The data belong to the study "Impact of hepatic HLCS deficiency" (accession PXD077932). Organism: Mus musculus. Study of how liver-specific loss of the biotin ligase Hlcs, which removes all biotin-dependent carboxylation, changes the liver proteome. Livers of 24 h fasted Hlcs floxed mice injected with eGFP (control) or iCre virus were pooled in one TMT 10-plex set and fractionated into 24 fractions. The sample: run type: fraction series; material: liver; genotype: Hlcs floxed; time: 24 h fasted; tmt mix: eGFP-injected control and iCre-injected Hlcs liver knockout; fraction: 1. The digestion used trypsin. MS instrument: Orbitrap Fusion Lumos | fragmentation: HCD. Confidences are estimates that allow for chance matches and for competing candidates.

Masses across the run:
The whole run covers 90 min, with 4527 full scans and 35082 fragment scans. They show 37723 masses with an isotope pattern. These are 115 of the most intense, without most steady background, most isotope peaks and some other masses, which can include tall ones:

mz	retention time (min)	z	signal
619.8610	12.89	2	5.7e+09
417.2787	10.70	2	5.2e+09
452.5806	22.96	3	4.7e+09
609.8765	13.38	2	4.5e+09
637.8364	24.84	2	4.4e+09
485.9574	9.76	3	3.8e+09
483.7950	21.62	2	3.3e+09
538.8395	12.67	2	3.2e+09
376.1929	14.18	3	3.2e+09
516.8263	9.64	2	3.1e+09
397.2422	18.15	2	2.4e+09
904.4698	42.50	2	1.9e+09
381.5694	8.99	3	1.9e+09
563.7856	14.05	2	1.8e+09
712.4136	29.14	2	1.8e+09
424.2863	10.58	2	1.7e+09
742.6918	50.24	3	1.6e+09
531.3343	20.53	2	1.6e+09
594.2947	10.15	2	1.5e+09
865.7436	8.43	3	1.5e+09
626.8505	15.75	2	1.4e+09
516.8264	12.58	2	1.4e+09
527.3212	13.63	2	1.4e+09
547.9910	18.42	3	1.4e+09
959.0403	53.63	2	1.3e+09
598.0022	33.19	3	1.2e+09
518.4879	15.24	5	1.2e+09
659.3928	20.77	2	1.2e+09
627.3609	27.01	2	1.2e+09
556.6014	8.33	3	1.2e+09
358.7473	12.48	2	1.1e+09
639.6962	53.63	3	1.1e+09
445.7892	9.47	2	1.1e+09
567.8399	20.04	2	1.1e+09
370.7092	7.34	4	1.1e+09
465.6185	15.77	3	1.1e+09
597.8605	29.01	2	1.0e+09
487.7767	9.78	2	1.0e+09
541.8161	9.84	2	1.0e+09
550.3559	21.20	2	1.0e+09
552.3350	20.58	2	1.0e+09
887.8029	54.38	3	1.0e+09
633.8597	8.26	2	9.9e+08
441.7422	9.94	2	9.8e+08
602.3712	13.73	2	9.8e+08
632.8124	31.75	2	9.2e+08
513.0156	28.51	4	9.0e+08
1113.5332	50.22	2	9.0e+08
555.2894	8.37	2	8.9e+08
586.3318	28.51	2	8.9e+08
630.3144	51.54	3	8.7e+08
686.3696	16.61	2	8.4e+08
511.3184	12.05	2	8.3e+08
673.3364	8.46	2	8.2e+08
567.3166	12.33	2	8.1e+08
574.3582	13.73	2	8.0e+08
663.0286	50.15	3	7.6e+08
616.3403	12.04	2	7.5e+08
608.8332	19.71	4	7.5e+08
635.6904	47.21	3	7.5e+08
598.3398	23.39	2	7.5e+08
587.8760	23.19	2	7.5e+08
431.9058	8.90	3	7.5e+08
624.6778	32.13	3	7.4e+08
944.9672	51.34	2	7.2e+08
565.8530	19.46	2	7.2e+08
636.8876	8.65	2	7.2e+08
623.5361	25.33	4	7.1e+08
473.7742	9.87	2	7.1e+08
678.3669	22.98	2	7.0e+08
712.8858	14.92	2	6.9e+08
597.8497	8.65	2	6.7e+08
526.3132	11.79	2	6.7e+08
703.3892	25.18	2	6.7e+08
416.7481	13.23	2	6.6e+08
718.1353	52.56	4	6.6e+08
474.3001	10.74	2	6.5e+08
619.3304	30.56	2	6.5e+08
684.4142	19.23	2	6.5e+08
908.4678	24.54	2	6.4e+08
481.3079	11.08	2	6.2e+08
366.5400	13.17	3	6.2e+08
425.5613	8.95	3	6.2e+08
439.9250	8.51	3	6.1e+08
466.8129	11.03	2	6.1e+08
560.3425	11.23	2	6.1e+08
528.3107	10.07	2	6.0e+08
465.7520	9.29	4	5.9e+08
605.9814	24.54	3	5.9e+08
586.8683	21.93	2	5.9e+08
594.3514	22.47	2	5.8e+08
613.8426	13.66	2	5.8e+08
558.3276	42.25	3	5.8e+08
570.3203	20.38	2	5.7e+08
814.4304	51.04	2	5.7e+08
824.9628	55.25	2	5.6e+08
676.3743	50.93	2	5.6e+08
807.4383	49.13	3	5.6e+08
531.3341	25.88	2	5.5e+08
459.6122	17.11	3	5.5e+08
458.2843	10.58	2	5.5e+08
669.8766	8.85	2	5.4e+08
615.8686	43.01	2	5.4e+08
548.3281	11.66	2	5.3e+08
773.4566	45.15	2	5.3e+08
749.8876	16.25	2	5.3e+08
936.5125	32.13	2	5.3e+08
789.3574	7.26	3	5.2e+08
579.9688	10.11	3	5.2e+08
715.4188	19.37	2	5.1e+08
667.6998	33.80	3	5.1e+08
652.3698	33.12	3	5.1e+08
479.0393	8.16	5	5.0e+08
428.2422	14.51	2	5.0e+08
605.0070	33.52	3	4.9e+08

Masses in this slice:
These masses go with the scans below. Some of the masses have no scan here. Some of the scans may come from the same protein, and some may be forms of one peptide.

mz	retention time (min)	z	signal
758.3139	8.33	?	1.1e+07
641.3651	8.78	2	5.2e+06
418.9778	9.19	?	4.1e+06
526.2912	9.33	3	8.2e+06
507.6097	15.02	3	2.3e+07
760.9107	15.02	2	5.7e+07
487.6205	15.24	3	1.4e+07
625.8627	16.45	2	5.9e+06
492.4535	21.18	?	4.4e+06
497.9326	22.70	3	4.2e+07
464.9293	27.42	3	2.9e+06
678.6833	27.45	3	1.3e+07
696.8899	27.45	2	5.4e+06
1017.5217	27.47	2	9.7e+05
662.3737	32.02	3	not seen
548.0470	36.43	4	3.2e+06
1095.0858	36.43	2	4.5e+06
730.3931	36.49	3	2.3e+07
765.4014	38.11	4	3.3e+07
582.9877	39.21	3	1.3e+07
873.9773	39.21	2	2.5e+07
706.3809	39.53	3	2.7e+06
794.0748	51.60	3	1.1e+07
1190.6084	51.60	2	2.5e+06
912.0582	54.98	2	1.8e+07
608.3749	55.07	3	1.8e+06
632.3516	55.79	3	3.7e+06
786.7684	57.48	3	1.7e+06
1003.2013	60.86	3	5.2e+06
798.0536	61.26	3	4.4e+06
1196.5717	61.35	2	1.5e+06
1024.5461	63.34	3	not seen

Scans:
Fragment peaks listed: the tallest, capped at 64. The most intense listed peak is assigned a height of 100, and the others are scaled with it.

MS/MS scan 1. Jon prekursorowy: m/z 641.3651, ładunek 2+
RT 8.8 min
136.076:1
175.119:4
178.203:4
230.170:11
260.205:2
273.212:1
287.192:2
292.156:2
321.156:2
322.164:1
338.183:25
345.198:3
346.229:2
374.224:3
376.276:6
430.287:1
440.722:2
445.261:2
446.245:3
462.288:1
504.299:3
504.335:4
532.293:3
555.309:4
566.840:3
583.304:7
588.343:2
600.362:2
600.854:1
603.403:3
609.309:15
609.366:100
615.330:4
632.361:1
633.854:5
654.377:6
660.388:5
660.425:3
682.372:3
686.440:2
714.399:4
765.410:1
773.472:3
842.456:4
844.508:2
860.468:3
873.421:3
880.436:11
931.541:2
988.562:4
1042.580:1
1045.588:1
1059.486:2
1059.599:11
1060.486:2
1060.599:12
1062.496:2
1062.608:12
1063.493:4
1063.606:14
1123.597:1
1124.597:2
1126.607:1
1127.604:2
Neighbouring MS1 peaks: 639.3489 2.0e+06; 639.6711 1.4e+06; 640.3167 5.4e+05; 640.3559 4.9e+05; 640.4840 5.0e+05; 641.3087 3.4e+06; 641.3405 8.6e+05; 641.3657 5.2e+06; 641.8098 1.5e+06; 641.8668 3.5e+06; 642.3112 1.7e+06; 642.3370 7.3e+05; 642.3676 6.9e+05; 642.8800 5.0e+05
First choice: [TMT6plex]-GSASM[Oxidation]VQK[TMT6plex] [fairly high, 90%]
Fragment matches: 230.170 is whole tag, 287.192 is b1, 346.229 is a2, 374.224 is b2, 376.276 is y1, 445.261 is b3, 446.245 is y6-NH3²⁺, 504.299 is a4, 504.335 is y2, 532.293 is b4, 603.403 is y3, 609.366 is precursor-CH4SO²⁺, 615.330 is b5-CH4SO, 632.361 is precursor-H2O²⁺, 686.440 is y4-CH4SO, 714.399 is b6-CH4SO, 773.472 is y5-CH4SO, 842.456 is b7-CH4SO, 844.508 is y6-CH4SO, 931.541 is y7-CH4SO

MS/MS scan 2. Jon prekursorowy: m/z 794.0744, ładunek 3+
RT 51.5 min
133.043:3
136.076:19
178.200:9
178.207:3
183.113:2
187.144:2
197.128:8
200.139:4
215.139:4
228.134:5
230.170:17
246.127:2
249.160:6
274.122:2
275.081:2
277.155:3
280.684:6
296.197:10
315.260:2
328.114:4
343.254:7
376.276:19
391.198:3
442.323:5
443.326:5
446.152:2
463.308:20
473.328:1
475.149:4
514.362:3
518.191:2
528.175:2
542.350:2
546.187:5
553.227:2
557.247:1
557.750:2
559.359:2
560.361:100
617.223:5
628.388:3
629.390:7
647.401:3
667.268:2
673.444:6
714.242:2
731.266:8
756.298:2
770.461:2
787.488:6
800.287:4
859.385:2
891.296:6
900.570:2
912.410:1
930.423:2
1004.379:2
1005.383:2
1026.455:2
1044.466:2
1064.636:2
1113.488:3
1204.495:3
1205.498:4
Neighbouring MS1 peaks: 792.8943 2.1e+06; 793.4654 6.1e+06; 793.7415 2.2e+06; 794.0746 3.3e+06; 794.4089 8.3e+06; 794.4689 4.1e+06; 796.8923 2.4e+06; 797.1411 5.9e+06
First choice: LTVPDDM[Oxidation]AANC[Carbamidomethyl]IYLNIPSK[TMT6plex] [high, 98%]
Fragment matches: 133.043 is imm(C(cam)), 136.076 is imm(Y), 187.144 is a2, 197.128 is b2-H2O, 200.139 is int LN-CO, 215.139 is b2, 228.134 is int LN, 230.170 is whole tag, 246.127 is int C[Carbamidomethyl]I-CO, 249.160 is int IY-CO, 274.122 is int C[Carbamidomethyl]I, 275.081 is int NC[Carbamidomethyl], 277.155 is int IY, 280.684 is y3²⁺, 296.197 is b3-H2O, 328.114 is int PDD, 376.276 is y1, 391.198 is int YLN, 463.308 is y2, 475.149 is int PDDM[Oxidation], 542.350 is y3-H2O, 546.187 is int PDDM[Oxidation]A, 560.361 is y3, 617.223 is int PDDM[Oxidation]AA, 673.444 is y4, 770.461 is y5-NH3, 787.488 is y5, 859.385 is b8, 900.570 is y6, 912.410 is b9-H2O, 930.423 is b9, 1026.455 is b10-H2O, 1044.466 is b10, 1204.495 is b11, 1205.498 is b11 iso1

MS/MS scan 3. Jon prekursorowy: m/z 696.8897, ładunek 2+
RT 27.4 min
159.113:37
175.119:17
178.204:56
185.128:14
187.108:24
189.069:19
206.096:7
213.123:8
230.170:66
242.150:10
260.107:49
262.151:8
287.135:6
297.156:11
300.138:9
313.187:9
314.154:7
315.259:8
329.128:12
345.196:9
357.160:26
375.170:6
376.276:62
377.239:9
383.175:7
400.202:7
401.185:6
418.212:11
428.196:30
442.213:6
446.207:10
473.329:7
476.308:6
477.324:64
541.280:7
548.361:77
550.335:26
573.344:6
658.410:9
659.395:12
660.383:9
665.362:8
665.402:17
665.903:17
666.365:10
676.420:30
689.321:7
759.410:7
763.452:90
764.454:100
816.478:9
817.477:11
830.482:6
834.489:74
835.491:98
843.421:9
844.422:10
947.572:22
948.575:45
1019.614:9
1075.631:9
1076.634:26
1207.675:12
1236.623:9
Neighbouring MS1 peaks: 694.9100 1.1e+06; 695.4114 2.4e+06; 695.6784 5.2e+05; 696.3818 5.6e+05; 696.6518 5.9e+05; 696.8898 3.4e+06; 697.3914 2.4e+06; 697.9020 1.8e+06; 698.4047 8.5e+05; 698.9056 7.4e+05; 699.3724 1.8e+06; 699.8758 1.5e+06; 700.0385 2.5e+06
First choice: SVMGALASQATK[TMT6plex] [high, 99%]
Fragment matches: 159.113 is a2, 185.128 is int AL, 187.108 is b2, 189.069 is int MG, 230.170 is whole tag, 242.150 is int GAL, 260.107 is int MGA, 287.135 is int ASQ, 300.138 is b3-H2O, 313.187 is int GALA, 357.160 is b4-H2O, 375.170 is b4, 376.276 is y1, 418.212 is a5, 428.196 is b5-H2O, 446.207 is b5, 477.324 is y2, 541.280 is b6-H2O, 548.361 is y3, 658.410 is y4-H2O, 659.395 is y4-NH3, 676.420 is y4, 763.452 is y5, 816.478 is y6-H2O, 834.489 is y6, 947.572 is y7, 1075.631 is y9

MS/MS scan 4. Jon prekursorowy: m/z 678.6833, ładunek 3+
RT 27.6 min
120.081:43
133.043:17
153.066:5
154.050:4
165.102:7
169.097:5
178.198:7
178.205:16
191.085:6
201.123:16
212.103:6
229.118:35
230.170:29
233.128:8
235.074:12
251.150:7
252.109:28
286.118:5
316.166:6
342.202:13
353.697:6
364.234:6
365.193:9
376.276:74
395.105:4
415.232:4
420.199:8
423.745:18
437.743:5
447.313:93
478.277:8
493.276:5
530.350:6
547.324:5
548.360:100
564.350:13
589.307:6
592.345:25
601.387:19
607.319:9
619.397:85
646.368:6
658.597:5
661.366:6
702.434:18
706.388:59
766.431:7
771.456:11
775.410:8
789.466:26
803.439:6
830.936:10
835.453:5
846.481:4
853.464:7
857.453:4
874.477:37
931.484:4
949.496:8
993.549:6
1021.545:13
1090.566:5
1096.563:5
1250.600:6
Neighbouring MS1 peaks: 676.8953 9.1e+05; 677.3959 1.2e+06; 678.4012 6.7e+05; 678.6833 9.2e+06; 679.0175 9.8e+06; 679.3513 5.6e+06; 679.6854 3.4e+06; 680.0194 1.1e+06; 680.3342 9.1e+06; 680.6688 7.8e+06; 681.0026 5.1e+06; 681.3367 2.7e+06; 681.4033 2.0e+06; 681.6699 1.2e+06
First choice: VELLHNPAFC[Carbamidomethyl]SM[Oxidation]ATAK[TMT6plex] [high, 99%]
Fragment matches: 120.081 is imm(F), 133.043 is imm(C(cam)), 169.097 is int PA, 201.123 is a2, 212.103 is int NP, 229.118 is b2, 230.170 is whole tag, 235.074 is int SM[Oxidation], 251.150 is int LH, 252.109 is int HN, 316.166 is int PAF, 342.202 is b3, 353.697 is b6²⁺, 364.234 is int LLH, 365.193 is int LHN, 376.276 is y1, 395.105 is int C[Carbamidomethyl]SM[Oxidation], 420.199 is int HNPA, 437.743 is b8²⁺, 447.313 is y2, 478.277 is int LLHN, 493.276 is int ELLH, 530.350 is y3-H2O, 548.360 is y3, 564.350 is a5, 592.345 is b5, 601.387 is y4-H2O, 619.397 is y4, 702.434 is y5-CH4SO, 706.388 is b6, 766.431 is y5, 789.466 is y6-CH4SO, 803.439 is b7, 835.453 is y6-H2O, 846.481 is a8, 853.464 is y6, 857.453 is b8-NH3, 874.477 is b8, 949.496 is y7-CH4SO, 993.549 is a9, 1021.545 is b9, 1096.563 is y8-CH4SO, 1250.600 is b11-H2O

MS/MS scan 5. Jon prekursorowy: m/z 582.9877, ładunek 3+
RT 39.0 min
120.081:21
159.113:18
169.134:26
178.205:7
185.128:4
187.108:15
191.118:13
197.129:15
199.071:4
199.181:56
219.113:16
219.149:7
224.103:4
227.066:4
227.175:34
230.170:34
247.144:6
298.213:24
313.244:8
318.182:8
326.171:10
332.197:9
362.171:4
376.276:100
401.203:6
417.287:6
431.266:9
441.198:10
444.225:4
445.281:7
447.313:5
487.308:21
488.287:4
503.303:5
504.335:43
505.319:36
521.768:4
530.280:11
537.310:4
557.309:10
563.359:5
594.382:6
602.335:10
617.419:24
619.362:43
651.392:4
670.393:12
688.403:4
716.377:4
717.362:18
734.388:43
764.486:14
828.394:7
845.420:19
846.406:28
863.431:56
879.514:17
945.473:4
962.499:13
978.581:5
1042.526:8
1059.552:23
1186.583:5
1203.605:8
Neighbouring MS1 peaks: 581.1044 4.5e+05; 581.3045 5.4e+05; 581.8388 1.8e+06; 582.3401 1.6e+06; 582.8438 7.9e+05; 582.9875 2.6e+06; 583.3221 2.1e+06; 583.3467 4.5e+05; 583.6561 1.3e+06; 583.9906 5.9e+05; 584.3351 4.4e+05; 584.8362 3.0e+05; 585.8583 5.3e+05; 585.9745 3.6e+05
First choice: IIAFVGSPVEDNEK[TMT6plex] [high, 99%]
Fragment matches: 120.081 is imm(F), 169.134 is int PV-CO, 185.128 is int IA, 191.118 is int AF-CO, 197.129 is int PV, 199.181 is a2, 219.113 is int AF, 219.149 is int FV-CO, 227.175 is b2, 230.170 is whole tag, 247.144 is int FV, 298.213 is b3, 318.182 is int AFV, 326.171 is int PVE, 332.197 is int IAF, 376.276 is y1, 417.287 is a4, 431.266 is int IAFV, 441.198 is int PVED, 445.281 is b4, 487.308 is y2-H2O, 488.287 is y2-NH3, 505.319 is y2, 521.768 is y7-NH3²⁺, 530.280 is y7²⁺, 602.335 is y3-NH3, 619.362 is y3, 670.393 is b7-H2O, 688.403 is b7, 716.377 is y4-H2O, 717.362 is y4-NH3, 734.388 is y4, 845.420 is y5-H2O, 846.406 is y5-NH3, 863.431 is y5, 945.473 is y6-NH3, 962.499 is y6, 1042.526 is y7-NH3, 1059.552 is y7, 1186.583 is y9-NH3, 1203.605 is y9

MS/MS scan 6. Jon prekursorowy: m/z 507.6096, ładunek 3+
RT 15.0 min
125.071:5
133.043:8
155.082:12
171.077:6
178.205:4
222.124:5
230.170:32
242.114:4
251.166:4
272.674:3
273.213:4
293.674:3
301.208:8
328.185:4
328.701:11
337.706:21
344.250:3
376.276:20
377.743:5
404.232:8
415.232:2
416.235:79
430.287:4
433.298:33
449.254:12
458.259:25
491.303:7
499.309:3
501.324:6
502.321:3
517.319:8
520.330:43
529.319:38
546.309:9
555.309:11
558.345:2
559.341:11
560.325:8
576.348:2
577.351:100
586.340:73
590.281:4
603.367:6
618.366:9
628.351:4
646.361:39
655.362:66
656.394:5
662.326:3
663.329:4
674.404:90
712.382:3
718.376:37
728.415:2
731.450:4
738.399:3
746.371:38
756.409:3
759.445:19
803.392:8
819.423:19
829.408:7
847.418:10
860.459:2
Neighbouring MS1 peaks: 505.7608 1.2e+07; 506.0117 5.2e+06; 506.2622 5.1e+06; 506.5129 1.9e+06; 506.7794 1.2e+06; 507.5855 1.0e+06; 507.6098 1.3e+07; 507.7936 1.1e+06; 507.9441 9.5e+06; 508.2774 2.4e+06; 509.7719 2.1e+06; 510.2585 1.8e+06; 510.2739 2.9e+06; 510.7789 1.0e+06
First choice: [TMT6plex]-ADIGC[Carbamidomethyl]TPGSGK[TMT6plex] [high, 99%]
Fragment matches: 133.043 is imm(C(cam)), 155.082 is int PG, 230.170 is whole tag, 242.114 is int PGS, 273.213 is a1, 301.208 is b1, 328.701 is y5-H2O²⁺, 337.706 is y5²⁺, 376.276 is y1, 416.235 is b2, 433.298 is y2, 501.324 is a3, 502.321 is y3-H2O, 520.330 is y3, 529.319 is b3, 558.345 is a4, 559.341 is y4-H2O, 560.325 is y4-NH3, 577.351 is y4, 586.340 is b4, 656.394 is y5-H2O, 674.404 is y5, 718.376 is a5, 746.371 is b5, 819.423 is a6, 829.408 is b6-H2O, 847.418 is b6

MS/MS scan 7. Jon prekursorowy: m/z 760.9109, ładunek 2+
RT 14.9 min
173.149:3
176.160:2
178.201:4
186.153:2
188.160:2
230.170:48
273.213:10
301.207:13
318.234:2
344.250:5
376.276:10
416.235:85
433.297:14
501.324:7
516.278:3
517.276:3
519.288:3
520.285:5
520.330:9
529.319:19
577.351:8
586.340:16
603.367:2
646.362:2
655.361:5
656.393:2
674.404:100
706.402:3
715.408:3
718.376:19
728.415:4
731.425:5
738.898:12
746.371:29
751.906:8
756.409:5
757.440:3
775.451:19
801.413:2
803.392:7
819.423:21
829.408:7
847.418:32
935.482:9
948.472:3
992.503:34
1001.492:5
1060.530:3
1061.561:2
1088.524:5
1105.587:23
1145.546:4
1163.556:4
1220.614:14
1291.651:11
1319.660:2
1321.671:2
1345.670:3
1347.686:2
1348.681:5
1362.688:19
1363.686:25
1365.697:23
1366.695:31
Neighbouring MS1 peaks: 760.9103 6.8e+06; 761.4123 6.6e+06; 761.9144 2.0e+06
Same neutral mass as scan 6, in a different charge state and at about the same time. The peaks in common include that scan's b4, b5, b6, y1, y2, y3, y4 and y5.
First choice: [TMT6plex]-ADIGC[Carbamidomethyl]TPGSGK[TMT6plex] [high, 99%]
Fragment matches: 230.170 is whole tag, 273.213 is a1, 301.207 is b1, 376.276 is y1, 416.235 is b2, 433.297 is y2, 501.324 is a3, 520.330 is y3, 529.319 is b3, 577.351 is y4, 586.340 is b4, 656.393 is y5-H2O, 674.404 is y5, 718.376 is a5, 746.371 is b5, 751.906 is precursor-H2O²⁺, 757.440 is y6-H2O, 775.451 is y6, 819.423 is a6, 829.408 is b6-H2O, 847.418 is b6, 935.482 is y7, 992.503 is y8, 1001.492 is b8, 1060.530 is a9, 1088.524 is b9, 1105.587 is y9, 1145.546 is b10, 1220.614 is y10

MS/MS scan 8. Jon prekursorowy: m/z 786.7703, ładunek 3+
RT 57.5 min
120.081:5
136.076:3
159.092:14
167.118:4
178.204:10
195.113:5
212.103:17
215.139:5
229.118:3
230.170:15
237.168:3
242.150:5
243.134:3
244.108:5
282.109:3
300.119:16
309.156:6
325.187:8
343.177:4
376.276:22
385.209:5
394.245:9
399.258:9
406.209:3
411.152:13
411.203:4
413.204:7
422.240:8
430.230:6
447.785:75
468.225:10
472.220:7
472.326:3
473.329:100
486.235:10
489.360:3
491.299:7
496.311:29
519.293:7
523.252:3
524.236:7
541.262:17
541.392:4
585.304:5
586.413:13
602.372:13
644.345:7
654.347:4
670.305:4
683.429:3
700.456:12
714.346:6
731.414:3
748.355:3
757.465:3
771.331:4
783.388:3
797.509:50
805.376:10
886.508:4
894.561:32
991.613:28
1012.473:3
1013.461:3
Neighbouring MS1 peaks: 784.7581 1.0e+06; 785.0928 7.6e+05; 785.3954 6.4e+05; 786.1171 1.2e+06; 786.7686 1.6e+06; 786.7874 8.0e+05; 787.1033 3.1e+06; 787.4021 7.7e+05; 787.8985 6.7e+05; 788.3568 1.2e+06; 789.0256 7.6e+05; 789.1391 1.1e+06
First choice: EIWGVEPSDLQIPPPNLPK[TMT6plex] [high, 99%]
Fragment matches: 159.092 is imm(W), 167.118 is int PP-CO, 195.113 is int PP, 212.103 is int PN, 215.139 is a2, 229.118 is int VE, 230.170 is whole tag, 237.168 is y2²⁺, 242.150 is int LQ, 243.134 is b2, 244.108 is int WG, 282.109 is int PSD-H2O, 300.119 is int PSD, 309.156 is int PPN, 325.187 is int PNL, 343.177 is int WGV, 376.276 is y1, 399.258 is y5²⁺, 406.209 is int PPPN, 411.203 is b3-H2O, 413.204 is int VEPS, 422.240 is int PPNL, 447.785 is y6²⁺, 468.225 is b4-H2O, 472.220 is int WGVE, 473.329 is y2, 486.235 is b4, 496.311 is y7²⁺, 519.293 is int PPPNL, 541.262 is int PSDLQ, 585.304 is b5, 586.413 is y3, 654.347 is int PSDLQI, 683.429 is y4-NH3, 700.456 is y4, 714.346 is b6, 797.509 is y5, 894.561 is y6, 991.613 is y7, 1013.461 is b9

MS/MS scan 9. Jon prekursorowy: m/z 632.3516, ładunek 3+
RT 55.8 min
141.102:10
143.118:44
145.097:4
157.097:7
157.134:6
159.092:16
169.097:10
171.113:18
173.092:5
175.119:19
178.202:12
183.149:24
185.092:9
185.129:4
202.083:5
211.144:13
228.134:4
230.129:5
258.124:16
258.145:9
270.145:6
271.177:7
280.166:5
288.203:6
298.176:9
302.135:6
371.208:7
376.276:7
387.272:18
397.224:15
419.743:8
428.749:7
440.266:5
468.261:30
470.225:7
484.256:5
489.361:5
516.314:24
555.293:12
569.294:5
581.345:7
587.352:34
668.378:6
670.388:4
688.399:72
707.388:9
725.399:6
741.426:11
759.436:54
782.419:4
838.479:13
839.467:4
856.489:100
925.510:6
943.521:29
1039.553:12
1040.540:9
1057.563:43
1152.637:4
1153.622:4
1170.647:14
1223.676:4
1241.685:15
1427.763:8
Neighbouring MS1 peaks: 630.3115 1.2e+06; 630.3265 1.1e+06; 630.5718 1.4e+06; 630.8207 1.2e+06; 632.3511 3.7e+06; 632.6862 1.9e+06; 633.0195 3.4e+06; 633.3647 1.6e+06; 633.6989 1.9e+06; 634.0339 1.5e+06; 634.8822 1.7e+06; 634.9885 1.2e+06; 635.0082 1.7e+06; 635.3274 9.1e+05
First choice: no reliable match

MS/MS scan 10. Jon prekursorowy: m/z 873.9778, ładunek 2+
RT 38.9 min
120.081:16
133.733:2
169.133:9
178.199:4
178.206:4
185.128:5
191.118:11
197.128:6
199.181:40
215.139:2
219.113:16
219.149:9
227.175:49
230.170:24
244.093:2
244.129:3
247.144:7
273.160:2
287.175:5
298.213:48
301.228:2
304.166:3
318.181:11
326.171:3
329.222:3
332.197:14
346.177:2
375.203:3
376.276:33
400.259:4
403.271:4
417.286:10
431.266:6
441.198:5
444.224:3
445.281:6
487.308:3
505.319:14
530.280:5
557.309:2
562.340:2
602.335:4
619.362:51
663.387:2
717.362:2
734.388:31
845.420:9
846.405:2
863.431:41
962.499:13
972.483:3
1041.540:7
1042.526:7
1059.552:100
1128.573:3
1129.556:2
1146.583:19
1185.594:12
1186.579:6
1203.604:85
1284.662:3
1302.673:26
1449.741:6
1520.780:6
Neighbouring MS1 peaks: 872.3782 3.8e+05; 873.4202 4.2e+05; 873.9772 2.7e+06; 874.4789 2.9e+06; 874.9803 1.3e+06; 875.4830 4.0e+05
Same neutral mass as scan 5, in a different charge state and at about the same time. Recurring here: scan 5's y2, y3, y4, y5, y6, y7, y7²⁺ and y9.
First choice: IIAFVGSPVEDNEK[TMT6plex] [high, 99%]
Fragment matches: 120.081 is imm(F), 169.133 is int PV-CO, 185.128 is int IA, 191.118 is int AF-CO, 197.128 is int PV, 199.181 is a2, 219.113 is int AF, 219.149 is int FV-CO, 227.175 is b2, 230.170 is whole tag, 244.093 is int NE, 244.129 is int VGS, 247.144 is int FV, 298.213 is b3, 304.166 is int FVG, 318.181 is int AFV, 326.171 is int PVE, 332.197 is int IAF, 375.203 is int AFVG, 376.276 is y1, 417.286 is a4, 431.266 is int IAFV, 441.198 is int PVED, 445.281 is b4, 487.308 is y2-H2O, 505.319 is y2, 530.280 is y7²⁺, 602.335 is y3-NH3, 619.362 is y3, 717.362 is y4-NH3, 734.388 is y4, 845.420 is y5-H2O, 846.405 is y5-NH3, 863.431 is y5, 962.499 is y6, 1041.540 is y7-H2O, 1042.526 is y7-NH3, 1059.552 is y7, 1129.556 is y8-NH3, 1146.583 is y8, 1185.594 is y9-H2O, 1186.579 is y9-NH3, 1203.604 is y9, 1284.662 is y10-H2O, 1302.673 is y10, 1449.741 is y11, 1520.780 is y12

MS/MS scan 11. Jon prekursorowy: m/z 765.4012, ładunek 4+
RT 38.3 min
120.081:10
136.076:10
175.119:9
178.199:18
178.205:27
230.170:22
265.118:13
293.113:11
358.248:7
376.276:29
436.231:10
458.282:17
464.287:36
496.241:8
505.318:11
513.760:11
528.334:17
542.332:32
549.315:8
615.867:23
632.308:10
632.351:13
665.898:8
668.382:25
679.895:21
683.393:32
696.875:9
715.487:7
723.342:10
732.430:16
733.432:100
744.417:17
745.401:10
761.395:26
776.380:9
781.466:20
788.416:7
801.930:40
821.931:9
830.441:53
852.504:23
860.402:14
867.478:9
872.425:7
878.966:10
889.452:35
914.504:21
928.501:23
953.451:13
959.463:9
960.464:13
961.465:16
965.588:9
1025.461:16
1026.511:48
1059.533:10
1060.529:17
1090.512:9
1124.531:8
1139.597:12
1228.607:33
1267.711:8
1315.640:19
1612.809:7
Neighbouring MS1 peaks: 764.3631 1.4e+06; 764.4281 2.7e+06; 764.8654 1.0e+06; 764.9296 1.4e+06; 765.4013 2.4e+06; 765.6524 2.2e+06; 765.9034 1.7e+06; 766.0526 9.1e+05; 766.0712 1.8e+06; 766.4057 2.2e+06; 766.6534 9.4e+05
First choice: [TMT6plex]-QK[TMT6plex]PDGVFQEDGPVIHQEM[Oxidation]IGGFR [high, 99%]
Fragment matches: 120.081 is imm(F), 175.119 is y1, 230.170 is whole tag, 358.248 is b2²⁺, 436.231 is y4, 464.287 is b4²⁺, 542.332 is b6²⁺, 549.315 is y5, 615.867 is b7²⁺, 632.351 is y6-CH4SO, 679.895 is b8²⁺, 715.487 is b2, 744.417 is b9²⁺, 745.401 is b16³⁺, 761.395 is y7-CH4SO, 788.416 is b17³⁺, 801.930 is b10²⁺, 821.931 is b11-NH3²⁺, 830.441 is b11²⁺, 878.966 is b12²⁺, 889.452 is y8-CH4SO, 928.501 is b13²⁺, 953.451 is y8, 1026.511 is y9-CH4SO, 1090.512 is y9, 1139.597 is y10-CH4SO

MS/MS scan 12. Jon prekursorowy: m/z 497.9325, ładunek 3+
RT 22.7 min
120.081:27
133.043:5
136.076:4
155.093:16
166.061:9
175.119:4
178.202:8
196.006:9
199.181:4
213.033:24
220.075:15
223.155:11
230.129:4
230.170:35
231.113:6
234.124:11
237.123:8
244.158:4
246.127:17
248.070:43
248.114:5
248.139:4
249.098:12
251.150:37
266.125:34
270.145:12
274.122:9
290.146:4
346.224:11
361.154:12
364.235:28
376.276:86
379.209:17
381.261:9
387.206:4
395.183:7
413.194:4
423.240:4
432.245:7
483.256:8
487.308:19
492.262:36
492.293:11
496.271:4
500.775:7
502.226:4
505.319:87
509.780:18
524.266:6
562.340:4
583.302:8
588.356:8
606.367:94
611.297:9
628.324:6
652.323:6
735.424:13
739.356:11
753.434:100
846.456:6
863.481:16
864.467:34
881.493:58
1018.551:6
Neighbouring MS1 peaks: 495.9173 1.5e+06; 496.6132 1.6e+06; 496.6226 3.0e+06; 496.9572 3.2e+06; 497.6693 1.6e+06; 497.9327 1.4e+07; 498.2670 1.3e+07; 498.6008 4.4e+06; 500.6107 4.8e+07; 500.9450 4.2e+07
First choice: SC[Carbamidomethyl]LLHQFTEK[TMT6plex] [high, 99%]
Fragment matches: 120.081 is imm(F), 133.043 is imm(C(cam)), 220.075 is a2, 223.155 is int LH-CO, 230.170 is whole tag, 244.158 is y2-H2O²⁺, 246.127 is int C[Carbamidomethyl]L-CO, 248.070 is b2, 251.150 is int LH, 266.125 is int HQ, 274.122 is int C[Carbamidomethyl]L, 361.154 is b3, 364.235 is int LLH, 376.276 is y1, 379.209 is int LHQ, 387.206 is int C[Carbamidomethyl]LL, 413.194 is int HQF, 432.245 is y5-H2O²⁺, 487.308 is y2-H2O, 492.262 is precursor-NH3³⁺, 492.293 is int LLHQ, 500.775 is y6-H2O²⁺, 505.319 is y2, 509.780 is y6²⁺, 524.266 is int C[Carbamidomethyl]LLH, 583.302 is a5, 588.356 is y3-H2O, 606.367 is y3, 611.297 is b5, 735.424 is y4-H2O, 739.356 is b6, 753.434 is y4, 863.481 is y5-H2O, 864.467 is y5-NH3, 881.493 is y5, 1018.551 is y6

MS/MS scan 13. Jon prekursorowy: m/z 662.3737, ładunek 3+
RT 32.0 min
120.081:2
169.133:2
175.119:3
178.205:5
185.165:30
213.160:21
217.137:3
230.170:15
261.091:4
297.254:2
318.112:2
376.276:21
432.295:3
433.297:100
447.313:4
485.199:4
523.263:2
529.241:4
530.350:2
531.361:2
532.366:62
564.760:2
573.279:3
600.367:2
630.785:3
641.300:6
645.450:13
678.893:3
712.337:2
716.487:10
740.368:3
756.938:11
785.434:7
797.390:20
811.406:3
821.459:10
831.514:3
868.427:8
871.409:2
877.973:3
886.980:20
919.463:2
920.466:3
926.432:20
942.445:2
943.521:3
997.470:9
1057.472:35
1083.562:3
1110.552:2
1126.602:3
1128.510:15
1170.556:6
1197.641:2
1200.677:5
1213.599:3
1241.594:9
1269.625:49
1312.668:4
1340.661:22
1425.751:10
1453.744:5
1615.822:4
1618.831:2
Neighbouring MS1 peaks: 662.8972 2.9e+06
First choice: VLMEGVRPSNADALVGK[TMT6plex] [high, 99%]
Fragment matches: 185.165 is a2, 213.160 is b2, 230.170 is whole tag, 261.091 is int ME, 318.112 is int MEG, 376.276 is y1, 433.297 is y2, 485.199 is int PSNAD, 532.366 is y3, 645.450 is y4, 678.893 is y11²⁺, 716.487 is y5, 756.938 is y13²⁺, 785.434 is b7, 821.459 is y14²⁺, 831.514 is y6, 877.973 is y15-H2O²⁺, 886.980 is y15²⁺, 943.521 is y16²⁺, 1083.562 is b10, 1200.677 is y10, 1269.625 is b12, 1312.668 is a13, 1340.661 is b13, 1425.751 is a14, 1453.744 is b14

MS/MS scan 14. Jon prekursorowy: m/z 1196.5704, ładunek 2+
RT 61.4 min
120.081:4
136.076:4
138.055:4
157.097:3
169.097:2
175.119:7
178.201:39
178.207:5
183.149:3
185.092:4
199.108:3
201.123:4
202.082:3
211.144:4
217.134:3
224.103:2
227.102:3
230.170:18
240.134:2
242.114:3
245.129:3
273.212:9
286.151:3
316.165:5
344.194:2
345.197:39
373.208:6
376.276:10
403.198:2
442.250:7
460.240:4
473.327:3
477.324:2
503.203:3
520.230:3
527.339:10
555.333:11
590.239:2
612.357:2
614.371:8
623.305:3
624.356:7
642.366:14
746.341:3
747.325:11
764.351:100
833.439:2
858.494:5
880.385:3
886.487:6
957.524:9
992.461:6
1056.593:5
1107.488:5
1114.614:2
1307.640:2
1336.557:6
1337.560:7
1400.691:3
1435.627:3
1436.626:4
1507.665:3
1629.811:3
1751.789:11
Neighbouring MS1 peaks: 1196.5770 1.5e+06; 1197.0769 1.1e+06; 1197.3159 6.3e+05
First choice: [TMT6plex]-DPLSPFAVGGDDLDPFGC[Carbamidomethyl]QR [high, 99%]
Fragment matches: 120.081 is imm(F), 157.097 is int VG, 175.119 is y1, 183.149 is int PL-CO, 185.092 is int SP, 201.123 is int LS, 211.144 is int PL, 217.134 is int PF-CO, 230.170 is whole tag, 245.129 is int PF, 286.151 is y2-NH3, 316.165 is int PFA, 345.197 is b1, 403.198 is int SPFA, 442.250 is b2, 503.203 is y4-NH3, 520.230 is y4, 527.339 is a3, 555.333 is b3, 590.239 is int PFGC[Carbamidomethyl]Q, 614.371 is a4, 624.356 is b4-H2O, 642.366 is b4, 747.325 is y6-NH3, 764.351 is y6, 858.494 is a6, 886.487 is b6, 957.524 is b7, 992.461 is y8, 1056.593 is b8, 1107.488 is y9, 1336.557 is y12, 1337.560 is y12 iso1, 1400.691 is b12, 1435.627 is y13, 1436.626 is y13 iso1

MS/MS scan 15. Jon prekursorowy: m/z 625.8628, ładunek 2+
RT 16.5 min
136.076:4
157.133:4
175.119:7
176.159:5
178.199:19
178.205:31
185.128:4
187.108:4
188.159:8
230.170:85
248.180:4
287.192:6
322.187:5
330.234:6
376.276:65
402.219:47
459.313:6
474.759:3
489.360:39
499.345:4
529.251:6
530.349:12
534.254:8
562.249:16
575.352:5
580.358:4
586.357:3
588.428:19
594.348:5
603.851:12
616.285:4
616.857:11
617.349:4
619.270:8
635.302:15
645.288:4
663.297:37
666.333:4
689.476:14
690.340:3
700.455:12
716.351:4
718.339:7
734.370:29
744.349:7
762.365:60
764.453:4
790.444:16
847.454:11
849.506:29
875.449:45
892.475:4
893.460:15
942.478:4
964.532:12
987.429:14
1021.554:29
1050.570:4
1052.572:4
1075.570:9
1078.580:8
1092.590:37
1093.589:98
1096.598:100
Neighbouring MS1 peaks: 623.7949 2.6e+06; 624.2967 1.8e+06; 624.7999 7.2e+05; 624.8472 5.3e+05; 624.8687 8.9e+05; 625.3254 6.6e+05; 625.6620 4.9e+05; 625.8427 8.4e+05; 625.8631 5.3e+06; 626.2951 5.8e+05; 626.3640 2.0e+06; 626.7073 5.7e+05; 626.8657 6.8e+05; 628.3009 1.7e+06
First choice: [TMT6plex]-GDC[Carbamidomethyl]TVLK[TMT6plex] [high, 99%]
Fragment matches: 230.170 is whole tag, 287.192 is b1, 376.276 is y1, 402.219 is b2, 489.360 is y2, 534.254 is a3, 562.249 is b3, 588.428 is y3, 616.857 is precursor-H2O²⁺, 617.349 is precursor-NH3²⁺, 635.302 is a4, 645.288 is b4-H2O, 663.297 is b4, 689.476 is y4, 734.370 is a5, 744.349 is b5-H2O, 762.365 is b5, 847.454 is a6, 849.506 is y5, 875.449 is b6, 964.532 is y6

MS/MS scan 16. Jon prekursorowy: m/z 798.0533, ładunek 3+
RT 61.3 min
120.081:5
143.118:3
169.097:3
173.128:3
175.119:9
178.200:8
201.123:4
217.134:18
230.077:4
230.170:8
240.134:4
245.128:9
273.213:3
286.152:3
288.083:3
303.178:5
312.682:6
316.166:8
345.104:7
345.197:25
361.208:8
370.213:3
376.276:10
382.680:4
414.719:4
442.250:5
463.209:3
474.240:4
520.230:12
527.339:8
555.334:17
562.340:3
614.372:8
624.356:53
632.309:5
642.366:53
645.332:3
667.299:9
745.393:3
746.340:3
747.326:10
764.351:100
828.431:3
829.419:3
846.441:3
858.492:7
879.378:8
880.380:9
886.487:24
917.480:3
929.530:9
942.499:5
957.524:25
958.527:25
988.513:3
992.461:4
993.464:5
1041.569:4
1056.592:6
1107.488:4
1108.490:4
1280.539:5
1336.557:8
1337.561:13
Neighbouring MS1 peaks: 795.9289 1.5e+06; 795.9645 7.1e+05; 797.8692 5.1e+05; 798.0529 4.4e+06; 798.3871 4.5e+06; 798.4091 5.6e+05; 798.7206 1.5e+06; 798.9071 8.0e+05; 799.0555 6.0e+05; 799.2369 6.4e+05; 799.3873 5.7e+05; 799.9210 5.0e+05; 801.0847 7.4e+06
Same neutral mass as scan 14, in a different charge state and at about the same time. The peaks in common include that scan's b7, b8, y1, y4, y6, y8, y9 and y12.
First choice: [TMT6plex]-DPLSPFAVGGDDLDPFGC[Carbamidomethyl]QR [high, 99%]
Fragment matches: 120.081 is imm(F), 173.128 is int LS-CO, 175.119 is y1, 201.123 is int LS, 217.134 is int PF-CO, 230.077 is int GGD, 230.170 is whole tag, 245.128 is int PF, 286.152 is y2-NH3, 288.083 is int GDD, 303.178 is y2, 316.166 is int PFA, 345.104 is int GGDD, 345.197 is b1, 382.680 is y6²⁺, 442.250 is b2, 463.209 is y3, 520.230 is y4, 527.339 is a3, 555.334 is b3, 614.372 is a4, 624.356 is b4-H2O, 642.366 is b4, 667.299 is y5, 747.326 is y6-NH3, 764.351 is y6, 858.492 is a6, 879.378 is y7, 886.487 is b6, 929.530 is a7, 957.524 is b7, 958.527 is b7 iso1, 992.461 is y8, 993.464 is y8 iso1, 1056.592 is b8, 1107.488 is y9, 1108.490 is y9 iso1, 1336.557 is y12, 1337.561 is y12 iso1

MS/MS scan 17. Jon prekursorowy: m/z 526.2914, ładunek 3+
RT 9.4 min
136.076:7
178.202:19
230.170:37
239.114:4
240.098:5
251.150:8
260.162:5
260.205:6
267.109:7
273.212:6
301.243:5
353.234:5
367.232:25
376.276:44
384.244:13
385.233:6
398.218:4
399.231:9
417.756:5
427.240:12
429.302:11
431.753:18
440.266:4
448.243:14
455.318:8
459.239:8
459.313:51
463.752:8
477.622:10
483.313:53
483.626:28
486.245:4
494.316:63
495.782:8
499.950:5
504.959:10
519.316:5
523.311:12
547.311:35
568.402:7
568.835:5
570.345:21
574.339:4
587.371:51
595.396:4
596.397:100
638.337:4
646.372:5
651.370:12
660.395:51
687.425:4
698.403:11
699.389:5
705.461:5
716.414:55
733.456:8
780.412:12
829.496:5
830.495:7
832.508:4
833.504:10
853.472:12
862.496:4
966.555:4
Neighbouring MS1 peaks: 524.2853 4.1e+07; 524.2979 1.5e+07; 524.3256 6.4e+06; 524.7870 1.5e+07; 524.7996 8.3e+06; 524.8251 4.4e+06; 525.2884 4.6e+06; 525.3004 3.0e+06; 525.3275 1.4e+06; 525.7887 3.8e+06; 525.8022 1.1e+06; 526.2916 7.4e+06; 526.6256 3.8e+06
First choice: [TMT6plex]-M[Oxidation]AVLHEQM[Oxidation]K[TMT6plex] [high, 99%]
Fragment matches: 230.170 is whole tag, 376.276 is y1, 384.244 is b2-CH4SO, 399.231 is b5²⁺, 427.240 is y5-CH4SO²⁺, 448.243 is b2, 459.239 is y5²⁺, 459.313 is y2-CH4SO, 463.752 is b6²⁺, 483.313 is b3-CH4SO, 504.959 is precursor-CH4SO³⁺, 519.316 is a3, 523.311 is y2, 547.311 is b3, 587.371 is y3-CH4SO, 596.397 is b4-CH4SO, 651.370 is y3, 660.395 is b4, 716.414 is y4-CH4SO, 733.456 is b5-CH4SO, 780.412 is y4, 853.472 is y5-CH4SO, 862.496 is b6-CH4SO, 966.555 is y6-CH4SO

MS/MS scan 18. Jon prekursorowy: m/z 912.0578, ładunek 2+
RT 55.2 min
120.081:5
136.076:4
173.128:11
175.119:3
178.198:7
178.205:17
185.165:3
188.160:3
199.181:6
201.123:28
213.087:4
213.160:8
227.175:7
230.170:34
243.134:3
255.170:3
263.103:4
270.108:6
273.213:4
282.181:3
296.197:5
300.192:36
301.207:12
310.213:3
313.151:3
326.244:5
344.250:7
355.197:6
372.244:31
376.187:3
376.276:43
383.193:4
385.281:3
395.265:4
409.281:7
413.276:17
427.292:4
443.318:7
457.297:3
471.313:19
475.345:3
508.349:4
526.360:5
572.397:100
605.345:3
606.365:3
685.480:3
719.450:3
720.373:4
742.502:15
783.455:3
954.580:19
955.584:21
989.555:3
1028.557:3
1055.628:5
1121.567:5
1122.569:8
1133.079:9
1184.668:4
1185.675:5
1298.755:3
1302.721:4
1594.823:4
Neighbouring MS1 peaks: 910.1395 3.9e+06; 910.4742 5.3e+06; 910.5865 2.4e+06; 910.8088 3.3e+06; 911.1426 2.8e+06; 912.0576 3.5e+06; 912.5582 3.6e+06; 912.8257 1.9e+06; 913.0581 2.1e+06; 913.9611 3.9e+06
First choice: TVVILIETPDGIPVK[TMT6plex] [high, 99%]
Fragment matches: 173.128 is a2, 185.165 is int VI-CO, 199.181 is int IL-CO, 201.123 is b2, 213.087 is int PD, 213.160 is int VI, 227.175 is int IL, 230.170 is whole tag, 243.134 is int IE, 270.108 is int PDG, 282.181 is b3-H2O, 300.192 is b3, 310.213 is int IPV, 326.244 is int VIL, 376.276 is y1, 383.193 is int PDGI, 385.281 is a4, 395.265 is b4-H2O, 413.276 is b4, 475.345 is y2, 508.349 is b5-H2O, 526.360 is b5, 572.397 is y3, 685.480 is y4, 742.502 is y5, 954.580 is y7, 955.584 is y7 iso1, 1055.628 is y8, 1184.668 is y9

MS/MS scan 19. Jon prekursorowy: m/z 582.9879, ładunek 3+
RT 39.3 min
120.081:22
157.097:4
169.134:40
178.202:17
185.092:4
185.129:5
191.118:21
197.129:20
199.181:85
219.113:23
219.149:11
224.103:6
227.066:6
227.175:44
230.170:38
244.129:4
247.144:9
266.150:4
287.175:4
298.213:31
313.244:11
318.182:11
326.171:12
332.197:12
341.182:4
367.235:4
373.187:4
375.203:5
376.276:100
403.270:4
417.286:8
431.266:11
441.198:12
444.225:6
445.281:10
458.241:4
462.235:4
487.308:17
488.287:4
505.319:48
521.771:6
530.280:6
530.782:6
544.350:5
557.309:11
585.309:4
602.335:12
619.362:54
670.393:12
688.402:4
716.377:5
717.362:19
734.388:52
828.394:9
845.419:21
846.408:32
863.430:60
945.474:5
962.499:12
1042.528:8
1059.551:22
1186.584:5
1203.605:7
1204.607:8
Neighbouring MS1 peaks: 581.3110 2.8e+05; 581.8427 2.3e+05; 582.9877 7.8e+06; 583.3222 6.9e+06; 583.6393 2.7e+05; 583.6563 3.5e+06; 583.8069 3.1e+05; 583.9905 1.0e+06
Same precursor as scan 5 and at about the same time. The peaks in common include scan 5's y2, y3, y4, y5, y6, y7, y7²⁺ and y9.
First choice: IIAFVGSPVEDNEK[TMT6plex] [high, 99%]
Fragment matches: 120.081 is imm(F), 157.097 is int VG, 169.134 is int PV-CO, 185.092 is int SP, 185.129 is int IA, 191.118 is int AF-CO, 197.129 is int PV, 199.181 is a2, 219.113 is int AF, 219.149 is int FV-CO, 227.175 is b2, 230.170 is whole tag, 244.129 is int VGS, 247.144 is int FV, 298.213 is b3, 318.182 is int AFV, 326.171 is int PVE, 332.197 is int IAF, 341.182 is int VGSP, 375.203 is int AFVG, 376.276 is y1, 417.286 is a4, 431.266 is int IAFV, 441.198 is int PVED, 445.281 is b4, 487.308 is y2-H2O, 488.287 is y2-NH3, 505.319 is y2, 521.771 is y7-NH3²⁺, 530.280 is y7²⁺, 530.782 is y7²⁺ iso1, 544.350 is b5, 602.335 is y3-NH3, 619.362 is y3, 670.393 is b7-H2O, 688.402 is b7, 716.377 is y4-H2O, 717.362 is y4-NH3, 734.388 is y4, 845.419 is y5-H2O, 846.408 is y5-NH3, 863.430 is y5, 945.474 is y6-NH3, 962.499 is y6, 1042.528 is y7-NH3, 1059.551 is y7, 1186.584 is y9-NH3, 1203.605 is y9, 1204.607 is y9 iso1

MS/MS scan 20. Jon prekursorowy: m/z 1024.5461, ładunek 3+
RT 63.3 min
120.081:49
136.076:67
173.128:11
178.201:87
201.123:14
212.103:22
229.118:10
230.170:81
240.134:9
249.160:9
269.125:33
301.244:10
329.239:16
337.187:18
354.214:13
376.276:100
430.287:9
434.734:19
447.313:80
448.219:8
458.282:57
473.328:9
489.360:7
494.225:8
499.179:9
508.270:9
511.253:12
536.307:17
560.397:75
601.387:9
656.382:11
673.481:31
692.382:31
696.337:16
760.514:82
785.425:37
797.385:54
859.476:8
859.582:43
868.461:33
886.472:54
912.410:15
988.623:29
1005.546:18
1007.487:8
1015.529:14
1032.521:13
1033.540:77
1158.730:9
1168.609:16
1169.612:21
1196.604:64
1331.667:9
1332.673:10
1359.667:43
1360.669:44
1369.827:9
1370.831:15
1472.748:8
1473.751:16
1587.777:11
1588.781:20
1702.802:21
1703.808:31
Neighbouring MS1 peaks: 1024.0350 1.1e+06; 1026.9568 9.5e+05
First choice: [TMT6plex]-VEPTETFYYIDDPNGLEVSIIAK[TMT6plex] [high, 99%]
Fragment matches: 120.081 is imm(F), 136.076 is imm(Y), 173.128 is int SI-CO, 201.123 is int SI, 212.103 is int PN, 229.118 is int ID, 230.170 is whole tag, 269.125 is int PNG, 301.244 is a1, 329.239 is b1, 376.276 is y1, 447.313 is y2, 458.282 is b2, 511.253 is int PNGLE, 560.397 is y3, 656.382 is b4, 673.481 is y4, 760.514 is y5, 785.425 is b5, 859.582 is y6, 868.461 is b6-H2O, 886.472 is b6, 988.623 is y7, 1005.546 is a7, 1015.529 is b7-H2O, 1033.540 is b7, 1158.730 is y9, 1168.609 is a8, 1169.612 is a8 iso1, 1196.604 is b8, 1331.667 is a9, 1332.673 is a9 iso1, 1359.667 is b9, 1360.669 is b9 iso1, 1369.827 is y11, 1370.831 is y11 iso1, 1472.748 is b10, 1587.777 is b11, 1588.781 is b11 iso1, 1702.802 is b12, 1703.808 is b12 iso1

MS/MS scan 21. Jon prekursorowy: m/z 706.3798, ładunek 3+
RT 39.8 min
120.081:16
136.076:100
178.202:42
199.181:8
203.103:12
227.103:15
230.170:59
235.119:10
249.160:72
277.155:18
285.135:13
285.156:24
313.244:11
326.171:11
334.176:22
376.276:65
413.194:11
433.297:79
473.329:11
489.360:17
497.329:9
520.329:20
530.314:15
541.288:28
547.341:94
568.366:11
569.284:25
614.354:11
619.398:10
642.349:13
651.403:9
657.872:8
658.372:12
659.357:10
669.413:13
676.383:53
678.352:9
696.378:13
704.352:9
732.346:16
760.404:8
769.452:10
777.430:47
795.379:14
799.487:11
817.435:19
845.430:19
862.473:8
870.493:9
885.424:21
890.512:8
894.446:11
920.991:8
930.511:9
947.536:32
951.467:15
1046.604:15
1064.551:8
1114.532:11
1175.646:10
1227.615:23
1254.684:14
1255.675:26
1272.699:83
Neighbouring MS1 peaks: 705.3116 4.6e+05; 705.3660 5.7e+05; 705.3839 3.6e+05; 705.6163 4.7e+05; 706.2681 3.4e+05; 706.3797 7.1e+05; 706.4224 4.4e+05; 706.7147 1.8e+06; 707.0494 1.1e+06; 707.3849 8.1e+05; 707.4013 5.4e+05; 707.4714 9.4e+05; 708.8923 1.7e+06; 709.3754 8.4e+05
First choice: LYGVQFHPEVGLTENGK[TMT6plex] [high, 99%]
Fragment matches: 120.081 is imm(F), 136.076 is imm(Y), 227.103 is int PE, 230.170 is whole tag, 235.119 is int HP, 249.160 is a2, 277.155 is b2, 285.135 is int FH, 285.156 is int GVQ, 326.171 is int PEV, 334.176 is b3, 376.276 is y1, 413.194 is int QFH, 433.297 is y2, 530.314 is y3-NH3, 547.341 is y3, 658.372 is y4-H2O, 659.357 is y4-NH3, 676.383 is y4, 696.378 is y11-H2O²⁺, 760.404 is y5-NH3, 777.430 is y5, 817.435 is a7, 845.430 is b7, 890.512 is y6, 920.991 is y15²⁺, 930.511 is y7-NH3, 947.536 is y7, 1046.604 is y8, 1175.646 is y9, 1227.615 is b11, 1254.684 is y10-H2O, 1255.675 is y10-NH3, 1272.699 is y10

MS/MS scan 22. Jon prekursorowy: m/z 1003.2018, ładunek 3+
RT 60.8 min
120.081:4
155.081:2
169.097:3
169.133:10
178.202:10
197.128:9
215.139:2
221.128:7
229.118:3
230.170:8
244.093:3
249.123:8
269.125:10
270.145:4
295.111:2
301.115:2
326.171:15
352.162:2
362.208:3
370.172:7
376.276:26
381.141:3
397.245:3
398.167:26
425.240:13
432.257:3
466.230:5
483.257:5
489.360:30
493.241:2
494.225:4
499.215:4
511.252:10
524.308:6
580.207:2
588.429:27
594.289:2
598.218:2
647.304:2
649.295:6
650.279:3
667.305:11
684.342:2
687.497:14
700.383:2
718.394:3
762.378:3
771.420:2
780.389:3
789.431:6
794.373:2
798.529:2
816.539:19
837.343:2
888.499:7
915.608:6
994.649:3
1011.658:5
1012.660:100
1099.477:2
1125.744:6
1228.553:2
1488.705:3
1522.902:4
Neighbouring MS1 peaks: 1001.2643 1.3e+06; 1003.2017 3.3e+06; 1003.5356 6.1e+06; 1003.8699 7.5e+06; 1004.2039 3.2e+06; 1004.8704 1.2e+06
First choice: TFITSDFM[Oxidation]TGVPATPGNEIPVEVVLK[TMT6plex] [fairly high, 90%]
Fragment matches: 120.081 is imm(F), 155.081 is int PG, 169.097 is int PA, 169.133 is int VP-CO, 197.128 is int VP, 215.139 is int IT, 221.128 is a2, 229.118 is int VE, 230.170 is whole tag, 244.093 is int NE, 249.123 is b2, 269.125 is int PGN, 270.145 is int PAT, 295.111 is int FM[Oxidation], 301.115 is int GNE, 326.171 is int PVE, 362.208 is b3, 370.172 is int TPGN, 376.276 is y1, 398.167 is int PGNE, 425.240 is int PVEV, 489.360 is y2, 511.252 is int PGNEI, 524.308 is int PVEVV, 588.429 is y3, 647.304 is b6-H2O, 687.497 is y4, 794.373 is b7-H2O, 798.529 is y5-H2O, 816.539 is y5, 915.608 is y6, 994.649 is y7-H2O, 1012.660 is y7, 1099.477 is b10-H2O, 1125.744 is y8, 1522.902 is y12

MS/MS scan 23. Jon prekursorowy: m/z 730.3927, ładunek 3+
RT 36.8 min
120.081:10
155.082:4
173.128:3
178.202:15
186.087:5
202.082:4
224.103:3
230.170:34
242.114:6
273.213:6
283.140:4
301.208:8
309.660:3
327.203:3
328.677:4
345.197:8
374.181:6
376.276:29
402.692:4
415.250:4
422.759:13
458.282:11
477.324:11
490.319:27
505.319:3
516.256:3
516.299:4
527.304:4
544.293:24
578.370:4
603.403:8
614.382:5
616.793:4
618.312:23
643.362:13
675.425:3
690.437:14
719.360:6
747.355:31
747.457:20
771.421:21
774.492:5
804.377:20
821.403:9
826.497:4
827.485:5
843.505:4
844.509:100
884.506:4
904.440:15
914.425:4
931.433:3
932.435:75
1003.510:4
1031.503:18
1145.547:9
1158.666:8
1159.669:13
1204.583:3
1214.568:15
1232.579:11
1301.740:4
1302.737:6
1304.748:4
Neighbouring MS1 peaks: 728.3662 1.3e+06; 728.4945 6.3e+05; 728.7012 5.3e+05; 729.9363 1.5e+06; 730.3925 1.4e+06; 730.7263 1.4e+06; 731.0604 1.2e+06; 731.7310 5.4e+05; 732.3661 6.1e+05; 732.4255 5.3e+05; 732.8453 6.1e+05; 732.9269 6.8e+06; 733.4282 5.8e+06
First choice: [TMT6plex]-DIC[Carbamidomethyl]EGQVNSLPGSINK[TMT6plex] [high, 99%]
Fragment matches: 155.082 is int PG, 186.087 is int GQ, 202.082 is int NS, 224.103 is int PGS-H2O, 230.170 is whole tag, 242.114 is int PGS, 345.197 is b1, 376.276 is y1, 422.759 is y6²⁺, 458.282 is b2, 490.319 is y2, 603.403 is y3, 618.312 is b3, 690.437 is y4, 719.360 is a4, 747.355 is b4, 747.457 is y5, 804.377 is b5, 826.497 is y6-H2O, 827.485 is y6-NH3, 844.509 is y6, 904.440 is a6, 914.425 is b6-H2O, 932.435 is b6, 1003.510 is a7, 1031.503 is b7, 1145.547 is b8, 1158.666 is y9, 1204.583 is a9, 1214.568 is b9-H2O, 1232.579 is b9

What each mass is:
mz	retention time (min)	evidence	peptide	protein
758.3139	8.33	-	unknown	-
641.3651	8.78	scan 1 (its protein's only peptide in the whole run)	[TMT6plex]-GSASM[Oxidation]VQK[TMT6plex]	Czib (rests on one peptide)
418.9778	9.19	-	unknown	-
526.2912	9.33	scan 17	[TMT6plex]-M[Oxidation]AVLHEQM[Oxidation]K[TMT6plex]	Nasp
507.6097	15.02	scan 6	[TMT6plex]-ADIGC[Carbamidomethyl]TPGSGK[TMT6plex]	C3
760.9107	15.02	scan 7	[TMT6plex]-ADIGC[Carbamidomethyl]TPGSGK[TMT6plex]	C3
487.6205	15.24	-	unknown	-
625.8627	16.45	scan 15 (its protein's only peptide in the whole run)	[TMT6plex]-GDC[Carbamidomethyl]TVLK[TMT6plex]	Acsl4 (rests on one peptide)
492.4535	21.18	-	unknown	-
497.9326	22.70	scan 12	SC[Carbamidomethyl]LLHQFTEK[TMT6plex]	Rab14
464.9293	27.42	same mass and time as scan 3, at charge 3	SVMGALASQATK[TMT6plex]	Psmd4
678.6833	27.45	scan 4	VELLHNPAFC[Carbamidomethyl]SM[Oxidation]ATAK[TMT6plex]	C3
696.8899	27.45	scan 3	SVMGALASQATK[TMT6plex]	Psmd4
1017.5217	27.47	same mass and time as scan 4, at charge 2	VELLHNPAFC[Carbamidomethyl]SM[Oxidation]ATAK[TMT6plex]	C3
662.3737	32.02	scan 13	VLMEGVRPSNADALVGK[TMT6plex]	C3
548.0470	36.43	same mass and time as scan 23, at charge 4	[TMT6plex]-DIC[Carbamidomethyl]EGQVNSLPGSINK[TMT6plex]	C3
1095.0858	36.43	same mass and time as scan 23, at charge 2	[TMT6plex]-DIC[Carbamidomethyl]EGQVNSLPGSINK[TMT6plex]	C3
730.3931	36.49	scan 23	[TMT6plex]-DIC[Carbamidomethyl]EGQVNSLPGSINK[TMT6plex]	C3
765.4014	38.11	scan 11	[TMT6plex]-QK[TMT6plex]PDGVFQEDGPVIHQEM[Oxidation]IGGFR	C3
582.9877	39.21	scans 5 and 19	IIAFVGSPVEDNEK[TMT6plex]	Psmd4
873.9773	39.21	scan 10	IIAFVGSPVEDNEK[TMT6plex]	Psmd4
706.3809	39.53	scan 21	LYGVQFHPEVGLTENGK[TMT6plex]	Gmps
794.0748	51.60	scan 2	LTVPDDM[Oxidation]AANC[Carbamidomethyl]IYLNIPSK[TMT6plex]	Ddah1
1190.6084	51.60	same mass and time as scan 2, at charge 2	LTVPDDM[Oxidation]AANC[Carbamidomethyl]IYLNIPSK[TMT6plex]	Ddah1
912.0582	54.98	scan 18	TVVILIETPDGIPVK[TMT6plex]	C3
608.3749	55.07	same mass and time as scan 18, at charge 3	TVVILIETPDGIPVK[TMT6plex]	C3
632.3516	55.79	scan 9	unknown	-
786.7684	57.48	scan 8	EIWGVEPSDLQIPPPNLPK[TMT6plex]	Pygb
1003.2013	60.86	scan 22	TFITSDFM[Oxidation]TGVPATPGNEIPVEVVLK[TMT6plex]	Gmps
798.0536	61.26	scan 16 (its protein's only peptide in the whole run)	[TMT6plex]-DPLSPFAVGGDDLDPFGC[Carbamidomethyl]QR	Psmf1 (rests on one peptide)
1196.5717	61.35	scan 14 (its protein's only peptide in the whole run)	[TMT6plex]-DPLSPFAVGGDDLDPFGC[Carbamidomethyl]QR	Psmf1 (rests on one peptide)
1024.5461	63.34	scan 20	[TMT6plex]-VEPTETFYYIDDPNGLEVSIIAK[TMT6plex]	C3

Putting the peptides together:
- Scans 3, 5, 10 and 19: 2 peptides of 26S proteasome non-ATPase regulatory subunit 4 (Psmd4, O35226). These scans cover residues 109-122 and 353-364 of its 376 residues.
- Scans 4, 6, 7, 11, 13, 18, 20 and 23: 7 peptides of Complement C3 (C3, P01027). These scans cover residues 163-177, 237-259, 307-323, 622-632, 864-879, 1112-1134 and 1156-1171 of its 1663 residues.
- Scans 21 and 22: 2 peptides of GMP synthase [glutamine-hydrolyzing] (Gmps, Q3THK7). These scans cover residues 184-200 and 639-664 of its 693 residues.